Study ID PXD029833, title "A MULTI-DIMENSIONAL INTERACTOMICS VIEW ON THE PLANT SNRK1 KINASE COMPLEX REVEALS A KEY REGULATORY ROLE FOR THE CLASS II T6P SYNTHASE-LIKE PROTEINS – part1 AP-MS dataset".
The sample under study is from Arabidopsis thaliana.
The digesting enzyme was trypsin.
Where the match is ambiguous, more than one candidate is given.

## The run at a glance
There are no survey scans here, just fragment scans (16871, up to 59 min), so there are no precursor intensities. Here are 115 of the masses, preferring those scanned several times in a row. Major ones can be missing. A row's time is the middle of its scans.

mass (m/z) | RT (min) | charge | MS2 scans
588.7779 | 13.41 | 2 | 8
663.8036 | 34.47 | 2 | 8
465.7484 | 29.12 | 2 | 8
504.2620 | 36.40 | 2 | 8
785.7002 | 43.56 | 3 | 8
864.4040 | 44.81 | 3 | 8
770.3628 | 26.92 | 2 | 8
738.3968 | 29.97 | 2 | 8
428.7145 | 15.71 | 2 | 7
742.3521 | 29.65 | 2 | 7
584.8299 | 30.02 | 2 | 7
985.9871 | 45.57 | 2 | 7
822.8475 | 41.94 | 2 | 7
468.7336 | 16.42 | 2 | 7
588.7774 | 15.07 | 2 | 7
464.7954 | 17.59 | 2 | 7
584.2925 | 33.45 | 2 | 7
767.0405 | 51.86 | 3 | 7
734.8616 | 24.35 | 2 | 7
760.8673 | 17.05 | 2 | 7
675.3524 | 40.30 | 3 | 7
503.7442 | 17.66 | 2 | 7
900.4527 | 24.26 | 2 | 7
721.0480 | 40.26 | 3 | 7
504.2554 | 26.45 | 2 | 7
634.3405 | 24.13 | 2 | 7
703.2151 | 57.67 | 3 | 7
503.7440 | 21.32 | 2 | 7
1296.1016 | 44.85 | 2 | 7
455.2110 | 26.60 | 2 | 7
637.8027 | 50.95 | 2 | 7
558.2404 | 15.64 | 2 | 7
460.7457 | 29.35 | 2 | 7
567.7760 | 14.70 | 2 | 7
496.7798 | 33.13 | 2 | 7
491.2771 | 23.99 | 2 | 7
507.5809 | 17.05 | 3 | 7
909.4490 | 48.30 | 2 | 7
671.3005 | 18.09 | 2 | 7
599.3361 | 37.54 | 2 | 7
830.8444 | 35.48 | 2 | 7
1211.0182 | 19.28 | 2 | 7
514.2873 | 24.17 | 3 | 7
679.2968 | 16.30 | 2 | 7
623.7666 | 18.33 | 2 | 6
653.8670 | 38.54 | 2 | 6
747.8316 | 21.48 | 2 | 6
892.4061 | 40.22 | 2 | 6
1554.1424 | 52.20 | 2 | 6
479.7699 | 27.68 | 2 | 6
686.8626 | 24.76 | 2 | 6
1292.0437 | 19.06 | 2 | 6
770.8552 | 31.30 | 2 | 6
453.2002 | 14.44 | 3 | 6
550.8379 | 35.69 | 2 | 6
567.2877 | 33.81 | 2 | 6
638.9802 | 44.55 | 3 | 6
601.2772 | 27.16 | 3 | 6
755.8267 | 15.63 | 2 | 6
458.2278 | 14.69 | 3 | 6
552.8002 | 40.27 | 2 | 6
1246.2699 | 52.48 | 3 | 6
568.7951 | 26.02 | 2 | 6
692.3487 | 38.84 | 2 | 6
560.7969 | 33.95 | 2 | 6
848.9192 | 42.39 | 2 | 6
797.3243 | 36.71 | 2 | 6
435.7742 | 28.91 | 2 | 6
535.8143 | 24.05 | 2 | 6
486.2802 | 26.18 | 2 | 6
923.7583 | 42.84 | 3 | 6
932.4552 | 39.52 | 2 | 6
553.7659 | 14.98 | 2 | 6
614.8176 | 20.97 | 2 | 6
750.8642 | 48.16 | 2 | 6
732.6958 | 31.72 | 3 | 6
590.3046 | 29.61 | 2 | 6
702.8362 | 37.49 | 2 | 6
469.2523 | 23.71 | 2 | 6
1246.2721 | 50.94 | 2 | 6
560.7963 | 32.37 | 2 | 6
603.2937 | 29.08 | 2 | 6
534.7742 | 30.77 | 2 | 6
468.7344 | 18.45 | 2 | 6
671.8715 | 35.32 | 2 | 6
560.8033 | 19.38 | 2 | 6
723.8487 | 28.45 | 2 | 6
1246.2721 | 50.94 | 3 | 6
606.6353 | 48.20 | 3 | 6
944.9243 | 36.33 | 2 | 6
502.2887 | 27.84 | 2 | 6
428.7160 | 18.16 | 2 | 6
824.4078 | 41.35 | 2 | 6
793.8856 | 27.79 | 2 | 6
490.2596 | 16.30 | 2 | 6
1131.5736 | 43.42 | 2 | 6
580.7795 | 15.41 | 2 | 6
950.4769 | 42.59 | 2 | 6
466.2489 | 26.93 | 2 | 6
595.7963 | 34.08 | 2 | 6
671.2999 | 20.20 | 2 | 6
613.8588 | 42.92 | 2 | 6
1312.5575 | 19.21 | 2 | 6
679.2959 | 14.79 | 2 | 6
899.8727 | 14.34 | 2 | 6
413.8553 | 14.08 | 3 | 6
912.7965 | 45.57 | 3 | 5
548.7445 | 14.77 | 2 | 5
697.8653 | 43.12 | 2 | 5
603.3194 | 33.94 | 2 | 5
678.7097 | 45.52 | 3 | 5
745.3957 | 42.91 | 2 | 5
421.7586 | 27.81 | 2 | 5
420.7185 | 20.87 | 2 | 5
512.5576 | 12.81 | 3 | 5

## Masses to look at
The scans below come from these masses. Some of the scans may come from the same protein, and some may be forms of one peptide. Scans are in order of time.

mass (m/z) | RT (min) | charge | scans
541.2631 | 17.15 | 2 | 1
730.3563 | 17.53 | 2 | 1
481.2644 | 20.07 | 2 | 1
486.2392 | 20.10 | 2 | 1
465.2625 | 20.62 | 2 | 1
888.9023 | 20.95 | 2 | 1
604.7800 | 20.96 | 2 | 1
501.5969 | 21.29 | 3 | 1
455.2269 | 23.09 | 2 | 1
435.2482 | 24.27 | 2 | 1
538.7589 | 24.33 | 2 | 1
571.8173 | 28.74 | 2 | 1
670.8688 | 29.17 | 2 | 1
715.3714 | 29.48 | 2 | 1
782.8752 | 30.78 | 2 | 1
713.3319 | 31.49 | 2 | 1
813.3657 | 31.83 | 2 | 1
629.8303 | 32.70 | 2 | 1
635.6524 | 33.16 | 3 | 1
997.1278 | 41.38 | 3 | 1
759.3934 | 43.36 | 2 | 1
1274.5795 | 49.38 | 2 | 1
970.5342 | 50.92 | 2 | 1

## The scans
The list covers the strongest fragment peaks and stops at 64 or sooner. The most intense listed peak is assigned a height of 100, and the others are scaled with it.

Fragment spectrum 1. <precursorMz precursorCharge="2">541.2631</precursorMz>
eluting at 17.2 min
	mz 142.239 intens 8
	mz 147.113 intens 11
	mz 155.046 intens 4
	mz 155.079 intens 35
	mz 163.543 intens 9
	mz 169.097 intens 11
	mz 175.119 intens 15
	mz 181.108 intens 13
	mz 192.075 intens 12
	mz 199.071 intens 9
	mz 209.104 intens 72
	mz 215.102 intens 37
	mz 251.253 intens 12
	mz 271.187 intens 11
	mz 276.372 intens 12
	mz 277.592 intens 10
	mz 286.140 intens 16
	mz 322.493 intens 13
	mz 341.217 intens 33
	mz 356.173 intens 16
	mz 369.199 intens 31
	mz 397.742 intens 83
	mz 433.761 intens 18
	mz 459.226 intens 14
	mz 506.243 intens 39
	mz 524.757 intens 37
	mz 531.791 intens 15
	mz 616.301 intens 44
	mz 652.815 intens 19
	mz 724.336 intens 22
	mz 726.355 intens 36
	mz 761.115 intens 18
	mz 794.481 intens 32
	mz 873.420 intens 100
Candidate: AHFELDHGR
Reliability: very high
From: DNA replication licensing factor MCM2 (MCM2, Q9LPD9)
Matched peaks:
175.119	y1
369.199	y3
726.355	y6
873.420	y7
209.104	b2
356.173	b3
181.108	a2

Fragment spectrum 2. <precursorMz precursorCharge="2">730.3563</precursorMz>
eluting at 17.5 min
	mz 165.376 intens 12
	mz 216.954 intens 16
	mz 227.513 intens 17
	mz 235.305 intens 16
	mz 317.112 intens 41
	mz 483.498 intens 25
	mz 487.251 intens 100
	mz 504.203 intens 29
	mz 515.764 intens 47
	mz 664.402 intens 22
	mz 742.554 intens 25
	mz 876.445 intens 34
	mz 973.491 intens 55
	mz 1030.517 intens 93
Candidate: SDNIGPPQPNQHR
Reliability: high
From: hypothetical protein (AN1_LOCUS1100, A0A654E8D7)
Matched peaks:
876.445	y7
973.491	y8
487.251	y8^2
1030.517	y9
515.764	y9^2
317.112	b3

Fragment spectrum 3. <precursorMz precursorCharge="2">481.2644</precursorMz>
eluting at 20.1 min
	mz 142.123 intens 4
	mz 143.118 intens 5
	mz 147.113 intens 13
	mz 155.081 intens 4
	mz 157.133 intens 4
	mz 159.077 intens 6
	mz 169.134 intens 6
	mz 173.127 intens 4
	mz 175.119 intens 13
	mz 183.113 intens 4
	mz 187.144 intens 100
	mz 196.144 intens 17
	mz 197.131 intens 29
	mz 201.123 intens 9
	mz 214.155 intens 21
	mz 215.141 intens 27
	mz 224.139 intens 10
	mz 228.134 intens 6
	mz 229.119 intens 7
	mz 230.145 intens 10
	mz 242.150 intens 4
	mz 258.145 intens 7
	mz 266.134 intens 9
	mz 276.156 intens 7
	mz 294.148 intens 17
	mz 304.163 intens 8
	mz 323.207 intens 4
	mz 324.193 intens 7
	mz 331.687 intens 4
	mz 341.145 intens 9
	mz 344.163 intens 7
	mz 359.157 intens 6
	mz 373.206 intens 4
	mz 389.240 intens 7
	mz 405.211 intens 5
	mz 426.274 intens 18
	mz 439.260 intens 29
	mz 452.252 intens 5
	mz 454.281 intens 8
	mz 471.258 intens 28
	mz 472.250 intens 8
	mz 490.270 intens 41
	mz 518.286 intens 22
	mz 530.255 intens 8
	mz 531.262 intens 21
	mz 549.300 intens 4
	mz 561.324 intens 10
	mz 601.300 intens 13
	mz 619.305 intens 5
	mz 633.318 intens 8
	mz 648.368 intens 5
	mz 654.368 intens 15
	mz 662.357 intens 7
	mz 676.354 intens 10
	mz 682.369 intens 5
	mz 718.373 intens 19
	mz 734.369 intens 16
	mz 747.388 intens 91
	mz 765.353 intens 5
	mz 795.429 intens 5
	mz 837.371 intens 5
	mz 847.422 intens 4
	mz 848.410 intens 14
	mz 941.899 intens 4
Candidate: TIADATIEK
Reliability: very high
From: Protein XAP5 CIRCADIAN TIMEKEEPER (XCT, Q8H110)
Matched peaks:
147.113	y1
276.156	y2
389.240	y3
561.324	y5
676.354	y6
747.388	y7
215.141	b2
258.145	y2-18
197.131	b2-18
187.144	a2
359.157	ADAT internal

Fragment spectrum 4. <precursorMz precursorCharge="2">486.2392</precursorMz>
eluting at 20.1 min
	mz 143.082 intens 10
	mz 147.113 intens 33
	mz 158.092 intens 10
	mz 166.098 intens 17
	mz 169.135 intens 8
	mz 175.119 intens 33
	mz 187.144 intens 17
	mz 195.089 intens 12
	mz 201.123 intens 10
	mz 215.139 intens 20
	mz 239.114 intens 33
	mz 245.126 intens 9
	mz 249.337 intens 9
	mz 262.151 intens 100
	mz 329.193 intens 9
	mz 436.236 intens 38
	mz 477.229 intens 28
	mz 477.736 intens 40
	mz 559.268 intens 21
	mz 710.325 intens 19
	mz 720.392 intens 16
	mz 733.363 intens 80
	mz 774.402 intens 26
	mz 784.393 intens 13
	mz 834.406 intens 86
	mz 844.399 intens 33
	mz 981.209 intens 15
Candidate: HTGWLDSR
Reliability: very high
From: Acetyl-CoA carboxylase 2 (ACC2, F4I1L3) (or a close relative)
Matched peaks:
175.119	y1
262.151	y2
733.363	y6
834.406	y7
239.114	b2
710.325	b6
158.092	y1-17
245.126	y2-17
477.229	precursor-18^2

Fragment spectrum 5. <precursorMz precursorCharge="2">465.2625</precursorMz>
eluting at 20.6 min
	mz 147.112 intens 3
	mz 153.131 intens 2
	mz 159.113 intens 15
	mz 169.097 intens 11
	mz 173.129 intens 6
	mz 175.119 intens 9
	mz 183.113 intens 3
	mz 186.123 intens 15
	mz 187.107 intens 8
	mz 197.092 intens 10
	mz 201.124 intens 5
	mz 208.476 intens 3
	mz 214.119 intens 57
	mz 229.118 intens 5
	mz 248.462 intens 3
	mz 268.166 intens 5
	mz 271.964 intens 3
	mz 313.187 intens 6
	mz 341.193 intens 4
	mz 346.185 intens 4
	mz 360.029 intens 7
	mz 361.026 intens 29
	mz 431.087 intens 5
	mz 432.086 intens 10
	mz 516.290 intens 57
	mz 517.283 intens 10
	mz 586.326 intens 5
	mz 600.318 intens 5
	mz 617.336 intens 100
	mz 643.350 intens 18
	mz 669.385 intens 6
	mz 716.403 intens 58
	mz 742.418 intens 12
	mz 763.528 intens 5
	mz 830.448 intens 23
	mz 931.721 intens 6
Candidate: VNVTGLNGR
Reliability: very high
From: THO complex subunit 4D (ALY4, Q6NQ72) (or a close relative)
Matched peaks:
175.119	y1
346.185	y3
516.290	y5
617.336	y6
716.403	y7
830.448	y8
214.119	b2
313.187	b3
197.092	b2-17
186.123	a2
173.129	VT-28 internal
183.113	VT-18 internal
201.124	VT internal

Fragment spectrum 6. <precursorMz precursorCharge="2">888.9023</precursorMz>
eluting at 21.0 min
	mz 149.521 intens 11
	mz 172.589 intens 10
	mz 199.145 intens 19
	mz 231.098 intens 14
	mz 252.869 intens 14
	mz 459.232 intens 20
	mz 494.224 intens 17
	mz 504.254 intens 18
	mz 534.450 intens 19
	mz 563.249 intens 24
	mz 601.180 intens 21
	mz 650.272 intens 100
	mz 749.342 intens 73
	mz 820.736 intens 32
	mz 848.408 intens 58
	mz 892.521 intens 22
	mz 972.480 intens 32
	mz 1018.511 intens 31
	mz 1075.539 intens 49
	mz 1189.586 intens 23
Candidate: EESGANNGGLVVSGDESR
Reliability: high
From: DNA gyrase subunit A, chloroplastic/mitochondrial (GYRA, Q9CAF6)
Matched peaks:
563.249	y5
650.272	y6
749.342	y7
848.408	y8
1018.511	y10
1075.539	y11
1189.586	y12
231.098	a2
199.145	VV internal

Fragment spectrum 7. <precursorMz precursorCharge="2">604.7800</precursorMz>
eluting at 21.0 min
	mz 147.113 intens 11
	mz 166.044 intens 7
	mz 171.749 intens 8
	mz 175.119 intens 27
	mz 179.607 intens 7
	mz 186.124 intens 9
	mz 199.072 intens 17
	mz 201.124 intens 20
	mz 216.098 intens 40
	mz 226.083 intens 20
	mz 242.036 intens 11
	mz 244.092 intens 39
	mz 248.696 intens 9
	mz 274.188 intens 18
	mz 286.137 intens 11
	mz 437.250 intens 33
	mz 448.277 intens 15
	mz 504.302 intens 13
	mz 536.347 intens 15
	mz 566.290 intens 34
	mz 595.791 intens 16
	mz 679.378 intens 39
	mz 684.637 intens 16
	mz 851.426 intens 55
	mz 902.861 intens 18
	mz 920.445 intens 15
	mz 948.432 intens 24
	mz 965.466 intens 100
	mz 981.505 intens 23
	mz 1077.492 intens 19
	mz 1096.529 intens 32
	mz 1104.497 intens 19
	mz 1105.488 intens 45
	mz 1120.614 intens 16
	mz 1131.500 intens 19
Candidate: NENGDIEYVR
Reliability: very high
From: DNA replication licensing factor MCM2 (MCM2, Q9LPD9)
Matched peaks:
175.119	y1
274.188	y2
437.250	y3
566.290	y4
679.378	y5
851.426	y7
965.466	y8
244.092	b2
948.432	y8-17
1077.492	y9-17
226.083	b2-18
216.098	a2
286.137	GDI internal

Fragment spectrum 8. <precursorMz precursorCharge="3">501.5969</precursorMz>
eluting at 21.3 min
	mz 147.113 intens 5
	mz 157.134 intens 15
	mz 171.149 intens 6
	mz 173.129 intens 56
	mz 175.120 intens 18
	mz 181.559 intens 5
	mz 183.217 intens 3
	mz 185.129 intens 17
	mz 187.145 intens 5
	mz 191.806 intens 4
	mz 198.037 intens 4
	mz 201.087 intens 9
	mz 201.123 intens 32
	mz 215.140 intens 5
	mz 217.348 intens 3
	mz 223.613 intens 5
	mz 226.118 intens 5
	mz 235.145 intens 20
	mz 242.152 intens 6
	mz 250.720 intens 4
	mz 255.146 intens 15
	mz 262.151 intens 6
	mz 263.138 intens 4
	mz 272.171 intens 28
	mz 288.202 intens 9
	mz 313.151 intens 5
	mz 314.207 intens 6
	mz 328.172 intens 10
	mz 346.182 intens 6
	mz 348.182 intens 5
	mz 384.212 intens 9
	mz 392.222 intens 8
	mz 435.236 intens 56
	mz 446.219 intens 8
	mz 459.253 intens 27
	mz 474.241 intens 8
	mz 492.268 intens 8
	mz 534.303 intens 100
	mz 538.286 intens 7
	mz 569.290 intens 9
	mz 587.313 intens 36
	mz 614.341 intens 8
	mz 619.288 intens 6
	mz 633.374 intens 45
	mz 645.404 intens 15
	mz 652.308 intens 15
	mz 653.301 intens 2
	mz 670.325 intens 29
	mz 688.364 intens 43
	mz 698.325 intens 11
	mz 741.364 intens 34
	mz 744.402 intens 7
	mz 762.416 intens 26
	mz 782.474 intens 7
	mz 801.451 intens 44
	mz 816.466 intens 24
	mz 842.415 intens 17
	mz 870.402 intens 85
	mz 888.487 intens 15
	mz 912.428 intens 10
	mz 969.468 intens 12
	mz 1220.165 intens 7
Candidate: NGRPSGTAEVVYPR
Reliability: very high
From: THO complex subunit 4D (ALY4, Q6NQ72)
Matched peaks:
175.120	y1
272.171	y2
435.236	y3
534.303	y4
633.374	y5
762.416	y6
328.172	b3
569.290	b6
670.325	b7
741.364	b8
870.402	b9
969.468	b10
255.146	y2-17
744.402	y6-18
652.308	b7-18
653.301	b7-17
842.415	a9
201.087	AE internal
235.145	VY-28 internal
263.138	VY internal

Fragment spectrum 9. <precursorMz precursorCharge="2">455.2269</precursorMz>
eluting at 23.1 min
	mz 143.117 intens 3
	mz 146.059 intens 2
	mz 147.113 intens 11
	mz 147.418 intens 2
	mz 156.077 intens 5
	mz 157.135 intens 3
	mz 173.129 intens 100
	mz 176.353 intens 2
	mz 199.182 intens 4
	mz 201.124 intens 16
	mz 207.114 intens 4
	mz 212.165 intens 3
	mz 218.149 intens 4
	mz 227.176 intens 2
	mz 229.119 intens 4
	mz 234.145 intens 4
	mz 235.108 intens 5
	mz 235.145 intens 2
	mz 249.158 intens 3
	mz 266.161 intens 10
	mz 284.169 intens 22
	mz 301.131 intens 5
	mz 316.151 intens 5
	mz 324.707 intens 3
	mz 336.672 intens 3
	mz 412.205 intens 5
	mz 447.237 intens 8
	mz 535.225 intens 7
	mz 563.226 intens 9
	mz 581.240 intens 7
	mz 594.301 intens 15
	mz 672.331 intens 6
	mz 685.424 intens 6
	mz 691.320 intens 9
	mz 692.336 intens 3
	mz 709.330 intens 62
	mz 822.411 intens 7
Candidate: SLDFYHK
Reliability: very high
From: La-related protein 1A (LARP1A, Q940X9)
Matched peaks:
147.113	y1
284.169	y2
447.237	y3
594.301	y4
709.330	y5
822.411	y6
201.124	b2
316.151	b3
266.161	y2-18
691.320	y5-18
173.129	a2
229.119	LD internal
301.131	YH internal
563.226	DFYH internal

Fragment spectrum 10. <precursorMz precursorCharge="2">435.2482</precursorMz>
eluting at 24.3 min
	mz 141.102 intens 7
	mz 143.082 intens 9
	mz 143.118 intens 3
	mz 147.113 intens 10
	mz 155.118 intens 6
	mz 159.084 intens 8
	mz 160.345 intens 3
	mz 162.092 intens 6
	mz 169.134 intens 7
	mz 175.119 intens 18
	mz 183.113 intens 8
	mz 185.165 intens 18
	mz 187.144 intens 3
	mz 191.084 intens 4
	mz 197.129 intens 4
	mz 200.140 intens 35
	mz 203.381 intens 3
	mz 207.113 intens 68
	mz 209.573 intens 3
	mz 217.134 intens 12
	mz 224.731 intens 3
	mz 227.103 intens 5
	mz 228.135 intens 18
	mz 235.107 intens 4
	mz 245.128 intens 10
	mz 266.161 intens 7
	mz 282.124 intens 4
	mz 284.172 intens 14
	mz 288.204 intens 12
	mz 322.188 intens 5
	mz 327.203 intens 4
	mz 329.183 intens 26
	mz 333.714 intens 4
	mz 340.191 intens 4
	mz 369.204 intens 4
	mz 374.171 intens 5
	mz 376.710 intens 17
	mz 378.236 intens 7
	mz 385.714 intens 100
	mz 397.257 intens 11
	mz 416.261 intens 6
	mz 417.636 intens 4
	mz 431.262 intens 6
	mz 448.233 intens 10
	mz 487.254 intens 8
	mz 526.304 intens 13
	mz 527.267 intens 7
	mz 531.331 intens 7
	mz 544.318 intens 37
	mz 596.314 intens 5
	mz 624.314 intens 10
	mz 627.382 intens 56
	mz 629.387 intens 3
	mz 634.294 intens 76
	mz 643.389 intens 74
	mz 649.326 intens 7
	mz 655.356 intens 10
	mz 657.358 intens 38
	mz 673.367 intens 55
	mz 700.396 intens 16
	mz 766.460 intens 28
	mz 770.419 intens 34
Candidate: VPFELHK
Reliability: very high
From: DNA gyrase subunit A, chloroplastic/mitochondrial (GYRA, Q9CAF6)
Matched peaks:
147.113	y1
284.172	y2
397.257	y3
526.304	y4
673.367	y5
770.419	y6
385.714	y6^2
197.129	b2
266.161	y2-18
655.356	y5-18
376.710	y6-18^2
169.134	a2
374.171	PFE internal
487.254	PFEL internal
624.314	PFELH internal

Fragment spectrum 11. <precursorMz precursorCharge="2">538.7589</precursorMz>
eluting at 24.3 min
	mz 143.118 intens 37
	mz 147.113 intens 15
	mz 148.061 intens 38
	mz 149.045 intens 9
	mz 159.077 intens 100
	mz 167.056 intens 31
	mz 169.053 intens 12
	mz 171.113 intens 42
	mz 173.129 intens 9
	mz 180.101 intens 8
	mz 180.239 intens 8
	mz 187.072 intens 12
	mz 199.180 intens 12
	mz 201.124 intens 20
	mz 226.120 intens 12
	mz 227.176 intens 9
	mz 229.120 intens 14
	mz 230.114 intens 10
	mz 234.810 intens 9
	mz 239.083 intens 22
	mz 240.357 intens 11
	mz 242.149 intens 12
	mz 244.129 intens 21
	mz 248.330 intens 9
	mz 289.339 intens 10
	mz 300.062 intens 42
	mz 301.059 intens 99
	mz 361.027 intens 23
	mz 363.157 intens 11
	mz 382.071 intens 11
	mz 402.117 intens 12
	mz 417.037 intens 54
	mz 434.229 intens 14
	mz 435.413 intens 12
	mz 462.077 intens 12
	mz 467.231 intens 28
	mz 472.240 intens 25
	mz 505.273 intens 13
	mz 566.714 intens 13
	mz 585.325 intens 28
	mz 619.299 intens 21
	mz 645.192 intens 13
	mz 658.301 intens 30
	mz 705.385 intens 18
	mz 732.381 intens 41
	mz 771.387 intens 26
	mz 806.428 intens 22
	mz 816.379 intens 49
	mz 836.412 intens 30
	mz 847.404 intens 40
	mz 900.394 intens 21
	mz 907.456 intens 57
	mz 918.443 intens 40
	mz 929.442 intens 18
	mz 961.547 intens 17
Candidate: SAADLDKDLE
Reliability: very high
From: THO complex subunit 4D (ALY4, Q6NQ72) (or a close relative)
Matched peaks:
148.061	y1
619.299	y5
732.381	y6
847.404	y7
918.443	y8
159.077	b2
230.114	b3
816.379	b8
472.240	DLDK internal

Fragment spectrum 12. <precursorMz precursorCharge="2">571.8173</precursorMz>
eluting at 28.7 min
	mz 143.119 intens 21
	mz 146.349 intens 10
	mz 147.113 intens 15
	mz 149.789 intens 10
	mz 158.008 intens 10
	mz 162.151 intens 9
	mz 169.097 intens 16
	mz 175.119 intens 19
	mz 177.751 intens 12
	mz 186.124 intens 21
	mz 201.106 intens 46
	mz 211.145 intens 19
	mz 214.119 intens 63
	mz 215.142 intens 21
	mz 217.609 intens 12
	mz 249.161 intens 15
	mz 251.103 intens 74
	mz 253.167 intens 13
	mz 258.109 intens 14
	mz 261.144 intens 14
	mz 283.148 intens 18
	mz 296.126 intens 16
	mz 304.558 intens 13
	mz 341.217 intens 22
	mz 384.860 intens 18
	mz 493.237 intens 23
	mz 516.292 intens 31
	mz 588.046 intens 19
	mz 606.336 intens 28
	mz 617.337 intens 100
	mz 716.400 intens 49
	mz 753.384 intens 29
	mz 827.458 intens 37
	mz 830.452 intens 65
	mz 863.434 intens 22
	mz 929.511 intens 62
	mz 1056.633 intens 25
Compared with scan 5, the neutral mass is about 213.11 Da heavier. The peaks in common include scan 5's b2, y1, y5, y6, y7 and y8.
Candidate: VNVNVTGLNGR
Reliability: very high
From: THO complex subunit 4D (ALY4, Q6NQ72)
Matched peaks:
175.119	y1
516.292	y5
617.337	y6
716.400	y7
830.452	y8
929.511	y9
214.119	b2
186.124	a2

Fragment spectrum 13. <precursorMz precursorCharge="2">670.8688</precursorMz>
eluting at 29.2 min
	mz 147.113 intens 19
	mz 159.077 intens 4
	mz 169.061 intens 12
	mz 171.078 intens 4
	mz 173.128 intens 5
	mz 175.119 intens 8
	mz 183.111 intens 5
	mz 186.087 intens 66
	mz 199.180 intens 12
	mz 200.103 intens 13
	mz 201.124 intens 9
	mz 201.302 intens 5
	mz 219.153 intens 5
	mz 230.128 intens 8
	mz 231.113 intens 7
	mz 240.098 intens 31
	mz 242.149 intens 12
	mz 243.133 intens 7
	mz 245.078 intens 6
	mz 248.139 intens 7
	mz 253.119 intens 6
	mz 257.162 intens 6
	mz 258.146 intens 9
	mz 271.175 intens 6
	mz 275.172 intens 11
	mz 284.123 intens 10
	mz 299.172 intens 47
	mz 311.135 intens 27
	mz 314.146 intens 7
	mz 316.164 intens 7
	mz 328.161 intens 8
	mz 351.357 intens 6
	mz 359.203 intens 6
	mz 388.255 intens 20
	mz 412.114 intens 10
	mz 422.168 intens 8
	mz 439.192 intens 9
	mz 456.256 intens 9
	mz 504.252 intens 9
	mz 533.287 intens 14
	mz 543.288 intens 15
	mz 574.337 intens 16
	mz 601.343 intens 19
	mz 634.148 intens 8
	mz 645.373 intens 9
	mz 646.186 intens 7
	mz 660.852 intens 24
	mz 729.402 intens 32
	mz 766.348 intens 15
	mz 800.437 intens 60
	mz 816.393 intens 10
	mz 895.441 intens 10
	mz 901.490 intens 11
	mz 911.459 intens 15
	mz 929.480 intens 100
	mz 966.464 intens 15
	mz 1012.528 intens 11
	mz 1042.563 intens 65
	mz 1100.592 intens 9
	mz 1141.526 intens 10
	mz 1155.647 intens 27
Candidate: GQLLEAQNAQLR
Reliability: very high
From: SET domain-containing protein (At1g01920, F4HU79)
Matched peaks:
175.119	y1
601.343	y5
729.402	y6
800.437	y7
929.480	y8
1042.563	y9
1155.647	y10
186.087	b2
299.172	b3
169.061	b2-17
271.175	a3
200.103	AQ internal
242.149	QL internal
243.133	LE internal
314.146	AQN internal

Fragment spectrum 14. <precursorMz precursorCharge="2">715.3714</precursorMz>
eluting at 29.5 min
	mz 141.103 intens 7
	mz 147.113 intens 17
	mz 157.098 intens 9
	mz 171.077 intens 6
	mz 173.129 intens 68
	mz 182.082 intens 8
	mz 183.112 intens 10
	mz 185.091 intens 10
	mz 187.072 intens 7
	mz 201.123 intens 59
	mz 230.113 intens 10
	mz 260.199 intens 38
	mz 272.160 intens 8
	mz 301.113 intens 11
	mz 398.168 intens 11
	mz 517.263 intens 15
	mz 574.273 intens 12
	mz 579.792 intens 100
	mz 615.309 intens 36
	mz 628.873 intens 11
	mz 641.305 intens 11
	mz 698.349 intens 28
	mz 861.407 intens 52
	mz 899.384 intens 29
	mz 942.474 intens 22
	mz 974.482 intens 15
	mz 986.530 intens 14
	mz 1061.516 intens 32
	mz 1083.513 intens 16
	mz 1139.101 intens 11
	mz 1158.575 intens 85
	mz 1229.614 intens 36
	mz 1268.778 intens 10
Candidate: SIAPSIYGHEDIK
Reliability: very high
From: DNA replication licensing factor MCM2 (MCM2, Q9LPD9)
Matched peaks:
147.113	y1
260.199	y2
698.349	y6
861.407	y7
974.482	y8
1061.516	y9
1158.575	y10
579.792	y10^2
1229.614	y11
615.309	y11^2
201.123	b2
272.160	b3
183.112	b2-18
173.129	a2
157.098	PS-28 internal
185.091	PS internal

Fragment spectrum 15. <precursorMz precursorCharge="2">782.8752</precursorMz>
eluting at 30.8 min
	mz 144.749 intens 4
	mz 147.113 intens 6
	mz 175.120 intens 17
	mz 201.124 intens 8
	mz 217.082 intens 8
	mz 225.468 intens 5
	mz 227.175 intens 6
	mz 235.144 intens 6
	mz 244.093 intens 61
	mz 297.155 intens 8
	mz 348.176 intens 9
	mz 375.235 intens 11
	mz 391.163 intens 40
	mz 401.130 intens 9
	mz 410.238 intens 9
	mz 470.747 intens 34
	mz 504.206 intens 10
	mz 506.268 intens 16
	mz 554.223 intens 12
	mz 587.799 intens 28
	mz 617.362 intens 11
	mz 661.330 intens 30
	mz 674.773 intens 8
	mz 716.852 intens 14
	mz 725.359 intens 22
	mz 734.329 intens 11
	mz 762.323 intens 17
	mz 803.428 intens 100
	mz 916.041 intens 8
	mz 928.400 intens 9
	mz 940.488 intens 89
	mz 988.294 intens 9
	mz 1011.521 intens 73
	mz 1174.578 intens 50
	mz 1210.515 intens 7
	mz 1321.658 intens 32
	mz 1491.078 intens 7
Candidate: DQFYAHGEIESIR
Reliability: very high
From: Zinc finger CCCH domain-containing protein 4 (At1g07360, Q9LNV5) (or a close relative)
Matched peaks:
175.120	y1
375.235	y3
617.362	y5
803.428	y7
940.488	y8
470.747	y8^2
1011.521	y9
506.268	y9^2
1174.578	y10
587.799	y10^2
1321.658	y11
661.330	y11^2
725.359	y12^2
244.093	b2
391.163	b3
554.223	b4
762.323	b6
716.852	y12-17^2
734.329	a6
201.124	SI internal
217.082	ES internal

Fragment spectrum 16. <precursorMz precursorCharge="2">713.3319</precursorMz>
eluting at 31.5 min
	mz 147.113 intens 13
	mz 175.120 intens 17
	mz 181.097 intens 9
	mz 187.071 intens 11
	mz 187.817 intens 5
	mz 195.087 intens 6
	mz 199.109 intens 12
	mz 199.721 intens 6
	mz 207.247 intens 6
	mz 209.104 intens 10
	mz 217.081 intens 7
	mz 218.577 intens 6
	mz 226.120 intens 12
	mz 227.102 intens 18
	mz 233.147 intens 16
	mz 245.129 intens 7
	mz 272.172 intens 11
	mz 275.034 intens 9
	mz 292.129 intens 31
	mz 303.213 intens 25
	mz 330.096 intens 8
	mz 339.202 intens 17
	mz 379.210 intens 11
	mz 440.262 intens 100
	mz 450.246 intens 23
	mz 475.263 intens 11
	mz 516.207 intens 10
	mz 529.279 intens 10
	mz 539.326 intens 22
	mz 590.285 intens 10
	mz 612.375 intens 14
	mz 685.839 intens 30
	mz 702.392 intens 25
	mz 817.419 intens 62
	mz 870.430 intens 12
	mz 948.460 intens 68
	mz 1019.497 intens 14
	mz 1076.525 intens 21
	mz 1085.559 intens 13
Candidate: GEYQMDYVPAPR
Reliability: very high
From: Large ribosomal subunit protein mL46 (Q9MA21)
Matched peaks:
175.120	y1
272.172	y2
440.262	y4
539.326	y5
702.392	y6
817.419	y7
948.460	y8
1076.525	y9
187.071	b2
292.129	YQ internal

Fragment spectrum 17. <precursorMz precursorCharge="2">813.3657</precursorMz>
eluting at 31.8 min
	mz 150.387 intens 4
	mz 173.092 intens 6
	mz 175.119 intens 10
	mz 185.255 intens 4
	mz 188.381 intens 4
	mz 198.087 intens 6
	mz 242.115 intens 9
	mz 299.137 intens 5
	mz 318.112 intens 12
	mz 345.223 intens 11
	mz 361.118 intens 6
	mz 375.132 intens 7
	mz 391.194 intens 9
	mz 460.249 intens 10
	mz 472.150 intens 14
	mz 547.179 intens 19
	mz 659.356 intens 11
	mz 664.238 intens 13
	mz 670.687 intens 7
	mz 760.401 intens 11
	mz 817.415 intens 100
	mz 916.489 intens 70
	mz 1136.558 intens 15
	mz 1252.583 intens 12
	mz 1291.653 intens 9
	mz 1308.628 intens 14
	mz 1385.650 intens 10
Candidate: [+42.0106]-SGMGDGYVGTAQDAVR
Reliability: very high
From: Protein XAP5 CIRCADIAN TIMEKEEPER (XCT, Q8H110)
Matched peaks:
175.119	y1
345.223	y3
460.249	y4
659.356	y6
760.401	y7
817.415	y8
916.489	y9
1136.558	y11
1308.628	y13
318.112	b3
375.132	b4
547.179	b6
472.150	b5-18
173.092	TA internal
361.118	GMGD internal

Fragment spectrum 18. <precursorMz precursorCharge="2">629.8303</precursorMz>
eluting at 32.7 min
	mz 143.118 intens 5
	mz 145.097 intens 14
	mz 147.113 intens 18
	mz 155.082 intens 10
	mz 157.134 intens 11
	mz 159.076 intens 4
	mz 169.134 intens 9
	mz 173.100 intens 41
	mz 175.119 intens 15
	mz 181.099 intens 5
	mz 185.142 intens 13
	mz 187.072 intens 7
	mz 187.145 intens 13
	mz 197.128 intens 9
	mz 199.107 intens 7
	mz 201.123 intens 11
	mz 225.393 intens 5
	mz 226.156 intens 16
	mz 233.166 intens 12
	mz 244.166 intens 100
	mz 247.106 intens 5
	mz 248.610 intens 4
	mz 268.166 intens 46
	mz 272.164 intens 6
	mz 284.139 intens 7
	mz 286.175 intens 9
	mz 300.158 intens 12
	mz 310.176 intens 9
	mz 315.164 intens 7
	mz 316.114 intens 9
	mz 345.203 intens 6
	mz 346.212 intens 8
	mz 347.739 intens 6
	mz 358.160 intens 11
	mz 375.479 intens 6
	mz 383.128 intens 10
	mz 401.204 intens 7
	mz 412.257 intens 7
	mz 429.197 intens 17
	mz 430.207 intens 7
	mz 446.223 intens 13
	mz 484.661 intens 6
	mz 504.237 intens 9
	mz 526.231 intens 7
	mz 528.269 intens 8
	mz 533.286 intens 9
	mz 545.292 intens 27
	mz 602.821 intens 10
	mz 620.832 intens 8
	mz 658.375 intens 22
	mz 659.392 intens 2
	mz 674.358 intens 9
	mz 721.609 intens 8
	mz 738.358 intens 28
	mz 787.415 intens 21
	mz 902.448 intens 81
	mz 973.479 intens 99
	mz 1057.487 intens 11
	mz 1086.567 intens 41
Candidate: ATLADELVSDPK
Reliability: very high
From: Fcf2 pre-rRNA processing protein (At5g30495, F4KCY1)
Matched peaks:
147.113	y1
244.166	y2
446.223	y4
545.292	y5
658.375	y6
787.415	y7
902.448	y8
973.479	y9
1086.567	y10
286.175	b3
226.156	y2-18
429.197	y4-17
528.269	y5-17
155.082	b2-18
268.166	b3-18
145.097	a2
159.076	AD-28 internal
187.072	AD internal
316.114	ADE internal
358.160	DEL internal
401.204	TLAD internal

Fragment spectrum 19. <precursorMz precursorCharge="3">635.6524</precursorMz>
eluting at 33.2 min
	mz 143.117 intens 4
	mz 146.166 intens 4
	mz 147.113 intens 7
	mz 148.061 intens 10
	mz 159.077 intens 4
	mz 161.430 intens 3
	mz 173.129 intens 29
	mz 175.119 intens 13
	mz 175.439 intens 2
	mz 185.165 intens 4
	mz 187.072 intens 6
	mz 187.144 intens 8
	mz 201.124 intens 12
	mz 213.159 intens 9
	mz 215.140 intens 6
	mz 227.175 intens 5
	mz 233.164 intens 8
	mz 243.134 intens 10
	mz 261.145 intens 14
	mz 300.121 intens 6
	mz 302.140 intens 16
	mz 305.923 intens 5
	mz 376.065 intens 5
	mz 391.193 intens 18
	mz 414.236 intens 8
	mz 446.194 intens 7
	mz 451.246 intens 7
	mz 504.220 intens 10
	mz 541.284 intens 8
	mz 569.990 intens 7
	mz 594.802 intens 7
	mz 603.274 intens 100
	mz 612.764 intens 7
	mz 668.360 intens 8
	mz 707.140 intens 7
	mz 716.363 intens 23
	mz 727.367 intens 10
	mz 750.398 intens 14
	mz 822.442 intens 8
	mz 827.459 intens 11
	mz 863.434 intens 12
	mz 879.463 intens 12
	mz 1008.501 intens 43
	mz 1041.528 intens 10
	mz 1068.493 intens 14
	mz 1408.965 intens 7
Candidate: LGKDPSVETNFLPDSER as its M+1 isotope
Reliability: high
From: Protein XAP5 CIRCADIAN TIMEKEEPER (XCT, Q8H110)
Matched peaks:
175.119	y1
391.193	y3
603.274	y5
302.140	y5^2
716.363	y6
863.434	y7
414.236	b4
1041.528	b10
594.802	b11^2
143.117	a2
300.121	DPS internal

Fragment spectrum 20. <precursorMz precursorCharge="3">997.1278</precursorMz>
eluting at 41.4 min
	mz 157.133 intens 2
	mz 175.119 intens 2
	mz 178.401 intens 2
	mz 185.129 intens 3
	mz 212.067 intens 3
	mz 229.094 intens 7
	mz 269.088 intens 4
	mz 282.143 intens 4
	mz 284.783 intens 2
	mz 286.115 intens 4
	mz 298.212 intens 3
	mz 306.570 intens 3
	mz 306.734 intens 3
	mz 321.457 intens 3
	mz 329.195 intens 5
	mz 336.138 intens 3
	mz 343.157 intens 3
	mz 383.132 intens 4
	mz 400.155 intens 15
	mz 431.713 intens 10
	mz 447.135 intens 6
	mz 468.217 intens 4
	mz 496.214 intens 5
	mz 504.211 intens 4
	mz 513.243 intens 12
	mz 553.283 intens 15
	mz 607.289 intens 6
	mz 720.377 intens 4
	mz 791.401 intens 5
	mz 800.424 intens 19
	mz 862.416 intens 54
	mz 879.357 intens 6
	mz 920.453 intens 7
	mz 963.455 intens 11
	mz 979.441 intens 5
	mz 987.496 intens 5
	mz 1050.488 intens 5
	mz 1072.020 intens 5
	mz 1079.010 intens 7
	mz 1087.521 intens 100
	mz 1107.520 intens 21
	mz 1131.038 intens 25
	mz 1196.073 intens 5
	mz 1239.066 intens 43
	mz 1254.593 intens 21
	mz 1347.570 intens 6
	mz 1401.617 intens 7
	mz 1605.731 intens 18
Candidate: NNGNISESPPSSSIGFFFGSTPPDSHGPR
Reliability: very high
From: La-related protein 1A (LARP1A, Q940X9)
Matched peaks:
175.119	y1
329.195	y3
553.283	y5
862.416	y8
431.713	y8^2
963.455	y9
1050.488	y10
1107.520	y11
1254.593	y12
1605.731	y15
1087.521	y21^2
1131.038	y22^2
1239.066	y24^2
229.094	b2
286.115	b3
400.155	b4
513.243	b5
1079.010	y21-17^2
212.067	b2-17
269.088	b3-17
383.132	b4-17
496.214	b5-17

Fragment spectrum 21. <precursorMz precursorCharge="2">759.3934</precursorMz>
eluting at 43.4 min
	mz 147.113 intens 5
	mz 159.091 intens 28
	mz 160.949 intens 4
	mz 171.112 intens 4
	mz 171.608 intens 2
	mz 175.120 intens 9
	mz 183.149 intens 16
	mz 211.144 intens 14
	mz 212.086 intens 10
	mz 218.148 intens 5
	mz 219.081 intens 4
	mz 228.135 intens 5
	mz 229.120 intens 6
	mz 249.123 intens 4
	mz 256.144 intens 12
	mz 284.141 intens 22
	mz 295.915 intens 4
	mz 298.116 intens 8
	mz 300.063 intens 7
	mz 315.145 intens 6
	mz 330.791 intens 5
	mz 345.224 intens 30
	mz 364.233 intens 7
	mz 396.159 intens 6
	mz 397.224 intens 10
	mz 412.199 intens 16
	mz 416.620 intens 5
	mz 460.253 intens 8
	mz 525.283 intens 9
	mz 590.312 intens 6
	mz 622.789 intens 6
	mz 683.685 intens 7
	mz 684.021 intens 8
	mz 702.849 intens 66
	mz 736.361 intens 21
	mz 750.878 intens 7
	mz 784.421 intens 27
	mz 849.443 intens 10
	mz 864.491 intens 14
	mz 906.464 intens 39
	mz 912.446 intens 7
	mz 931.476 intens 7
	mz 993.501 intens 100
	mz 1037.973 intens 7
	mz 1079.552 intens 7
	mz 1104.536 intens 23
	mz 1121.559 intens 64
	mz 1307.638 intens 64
Candidate: LPWQSGLFEDGLR
Reliability: very high
From: THO complex subunit 4D (ALY4, Q6NQ72)
Matched peaks:
175.120	y1
345.224	y3
460.253	y4
736.361	y6
849.443	y7
906.464	y8
993.501	y9
1121.559	y10
1307.638	y11
702.849	y12^2
211.144	b2
397.224	b3
525.283	b4
1104.536	y10-17
183.149	a2
750.878	precursor-17^2
171.112	GL internal
256.144	PW-28 internal
284.141	PW internal
315.145	WQ internal
412.199	PWQ internal
159.091	imm(W)

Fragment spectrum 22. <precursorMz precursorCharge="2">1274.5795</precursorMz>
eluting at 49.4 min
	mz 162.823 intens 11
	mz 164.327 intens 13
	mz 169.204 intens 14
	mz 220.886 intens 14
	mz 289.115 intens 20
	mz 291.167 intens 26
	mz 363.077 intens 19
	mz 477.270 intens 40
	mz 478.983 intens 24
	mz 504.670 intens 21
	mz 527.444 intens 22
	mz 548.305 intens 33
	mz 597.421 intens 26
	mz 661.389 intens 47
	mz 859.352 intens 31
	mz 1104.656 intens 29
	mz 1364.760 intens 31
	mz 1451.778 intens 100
Candidate: SNSMDGEMSSASFNIESILASVSGK
Reliability: high
From: Transcription factor VIP1 (VIP1, Q9MA75)
Matched peaks:
291.167	y3
477.270	y5
548.305	y6
661.389	y7
1451.778	y14
289.115	b3

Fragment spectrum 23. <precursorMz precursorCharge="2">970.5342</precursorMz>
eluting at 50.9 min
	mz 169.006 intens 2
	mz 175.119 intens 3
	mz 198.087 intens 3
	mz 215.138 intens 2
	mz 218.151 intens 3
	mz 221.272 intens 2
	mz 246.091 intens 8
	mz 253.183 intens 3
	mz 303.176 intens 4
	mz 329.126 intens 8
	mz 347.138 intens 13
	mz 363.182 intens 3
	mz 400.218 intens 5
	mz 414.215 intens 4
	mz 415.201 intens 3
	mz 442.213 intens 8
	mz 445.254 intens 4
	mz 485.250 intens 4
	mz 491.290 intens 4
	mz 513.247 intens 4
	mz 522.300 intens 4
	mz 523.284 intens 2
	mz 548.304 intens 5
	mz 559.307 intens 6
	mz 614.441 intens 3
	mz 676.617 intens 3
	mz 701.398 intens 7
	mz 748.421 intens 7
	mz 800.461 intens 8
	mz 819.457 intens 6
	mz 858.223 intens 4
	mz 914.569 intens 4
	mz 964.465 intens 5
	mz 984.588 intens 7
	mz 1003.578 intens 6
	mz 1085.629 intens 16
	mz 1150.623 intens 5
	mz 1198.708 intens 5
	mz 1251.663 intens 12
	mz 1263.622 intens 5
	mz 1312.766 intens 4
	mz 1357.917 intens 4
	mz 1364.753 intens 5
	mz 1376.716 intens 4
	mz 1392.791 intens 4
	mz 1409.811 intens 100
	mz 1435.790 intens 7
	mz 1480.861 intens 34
Candidate: MNTIAPNLTALVGELVGAR
Reliability: very high
From: Probable nucleolar protein 5-2 (NOP5-2, Q9MAB3) (or a close relative)
Matched peaks:
175.119	y1
303.176	y3
701.398	y7
800.461	y8
984.588	y10
1085.629	y11
1198.708	y12
1312.766	y13
1409.811	y14
1480.861	y15
246.091	b2
347.138	b3
1392.791	y14-17
329.126	b3-18
442.213	b4-18
513.247	b5-18
215.138	TI internal
400.218	NTIA internal

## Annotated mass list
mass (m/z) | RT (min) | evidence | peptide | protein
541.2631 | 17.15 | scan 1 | AHFELDHGR | MCM2
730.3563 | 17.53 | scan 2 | SDNIGPPQPNQHR | hypothetical protein (A0A654E8D7)
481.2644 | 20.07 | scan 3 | TIADATIEK | XCT
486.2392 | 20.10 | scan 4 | HTGWLDSR | ACC2 (or a close relative)
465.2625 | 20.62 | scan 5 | VNVTGLNGR | ALY4 (or a close relative)
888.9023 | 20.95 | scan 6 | EESGANNGGLVVSGDESR | GYRA
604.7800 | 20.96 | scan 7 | NENGDIEYVR | MCM2
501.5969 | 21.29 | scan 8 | NGRPSGTAEVVYPR | ALY4
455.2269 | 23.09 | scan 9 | SLDFYHK | LARP1A
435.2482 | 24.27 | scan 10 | VPFELHK | GYRA
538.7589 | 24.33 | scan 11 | SAADLDKDLE | ALY4 (or a close relative)
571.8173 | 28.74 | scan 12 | VNVNVTGLNGR | ALY4
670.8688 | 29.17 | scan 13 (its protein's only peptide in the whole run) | GQLLEAQNAQLR | SET domain-containing protein (F4HU79) (rests on one peptide)
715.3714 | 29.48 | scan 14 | SIAPSIYGHEDIK | MCM2
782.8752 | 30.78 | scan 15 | DQFYAHGEIESIR | At1g07360 (or a close relative)
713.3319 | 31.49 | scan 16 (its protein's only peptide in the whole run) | GEYQMDYVPAPR | Large ribosomal subunit protein mL46 (Q9MA21) (rests on one peptide)
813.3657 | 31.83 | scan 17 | [+42.0106]-SGMGDGYVGTAQDAVR | XCT
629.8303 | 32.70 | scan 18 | ATLADELVSDPK | Fcf2 pre-rRNA processing protein (F4KCY1)
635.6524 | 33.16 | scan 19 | LGKDPSVETNFLPDSER as its M+1 isotope | XCT
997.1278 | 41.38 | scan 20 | NNGNISESPPSSSIGFFFGSTPPDSHGPR | LARP1A
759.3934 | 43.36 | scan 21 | LPWQSGLFEDGLR | ALY4
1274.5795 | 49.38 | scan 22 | SNSMDGEMSSASFNIESILASVSGK | VIP1
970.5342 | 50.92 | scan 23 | MNTIAPNLTALVGELVGAR | NOP5-2 (or a close relative)

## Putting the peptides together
- Scans 1, 7 and 14: 3 peptides of DNA replication licensing factor MCM2 (MCM2, Q9LPD9). These scans cover residues 234-243, 506-518 and 916-924 of its 936 residues.
- Scans 3, 17 and 19: 3 peptides of Protein XAP5 CIRCADIAN TIMEKEEPER (XCT, Q8H110). These scans cover residues 2-17, 152-168 and 286-294 of its 337 residues.
- Scans 5, 8, 11, 12 and 21: 5 peptides of THO complex subunit 4D (ALY4, Q6NQ72). These scans cover residues 70-82, 129-142, 182-192 and 269-278 of its 288 residues. 2 of the peptides could also come from a close relative.
- Scans 6 and 10: 2 peptides of DNA gyrase subunit A, chloroplastic/mitochondrial (GYRA, Q9CAF6). These scans cover residues 83-100 and 102-108 of its 950 residues.
- Scans 9 and 20: 2 peptides of La-related protein 1A (LARP1A, Q940X9). These scans cover residues 600-628 and 763-769 of its 826 residues.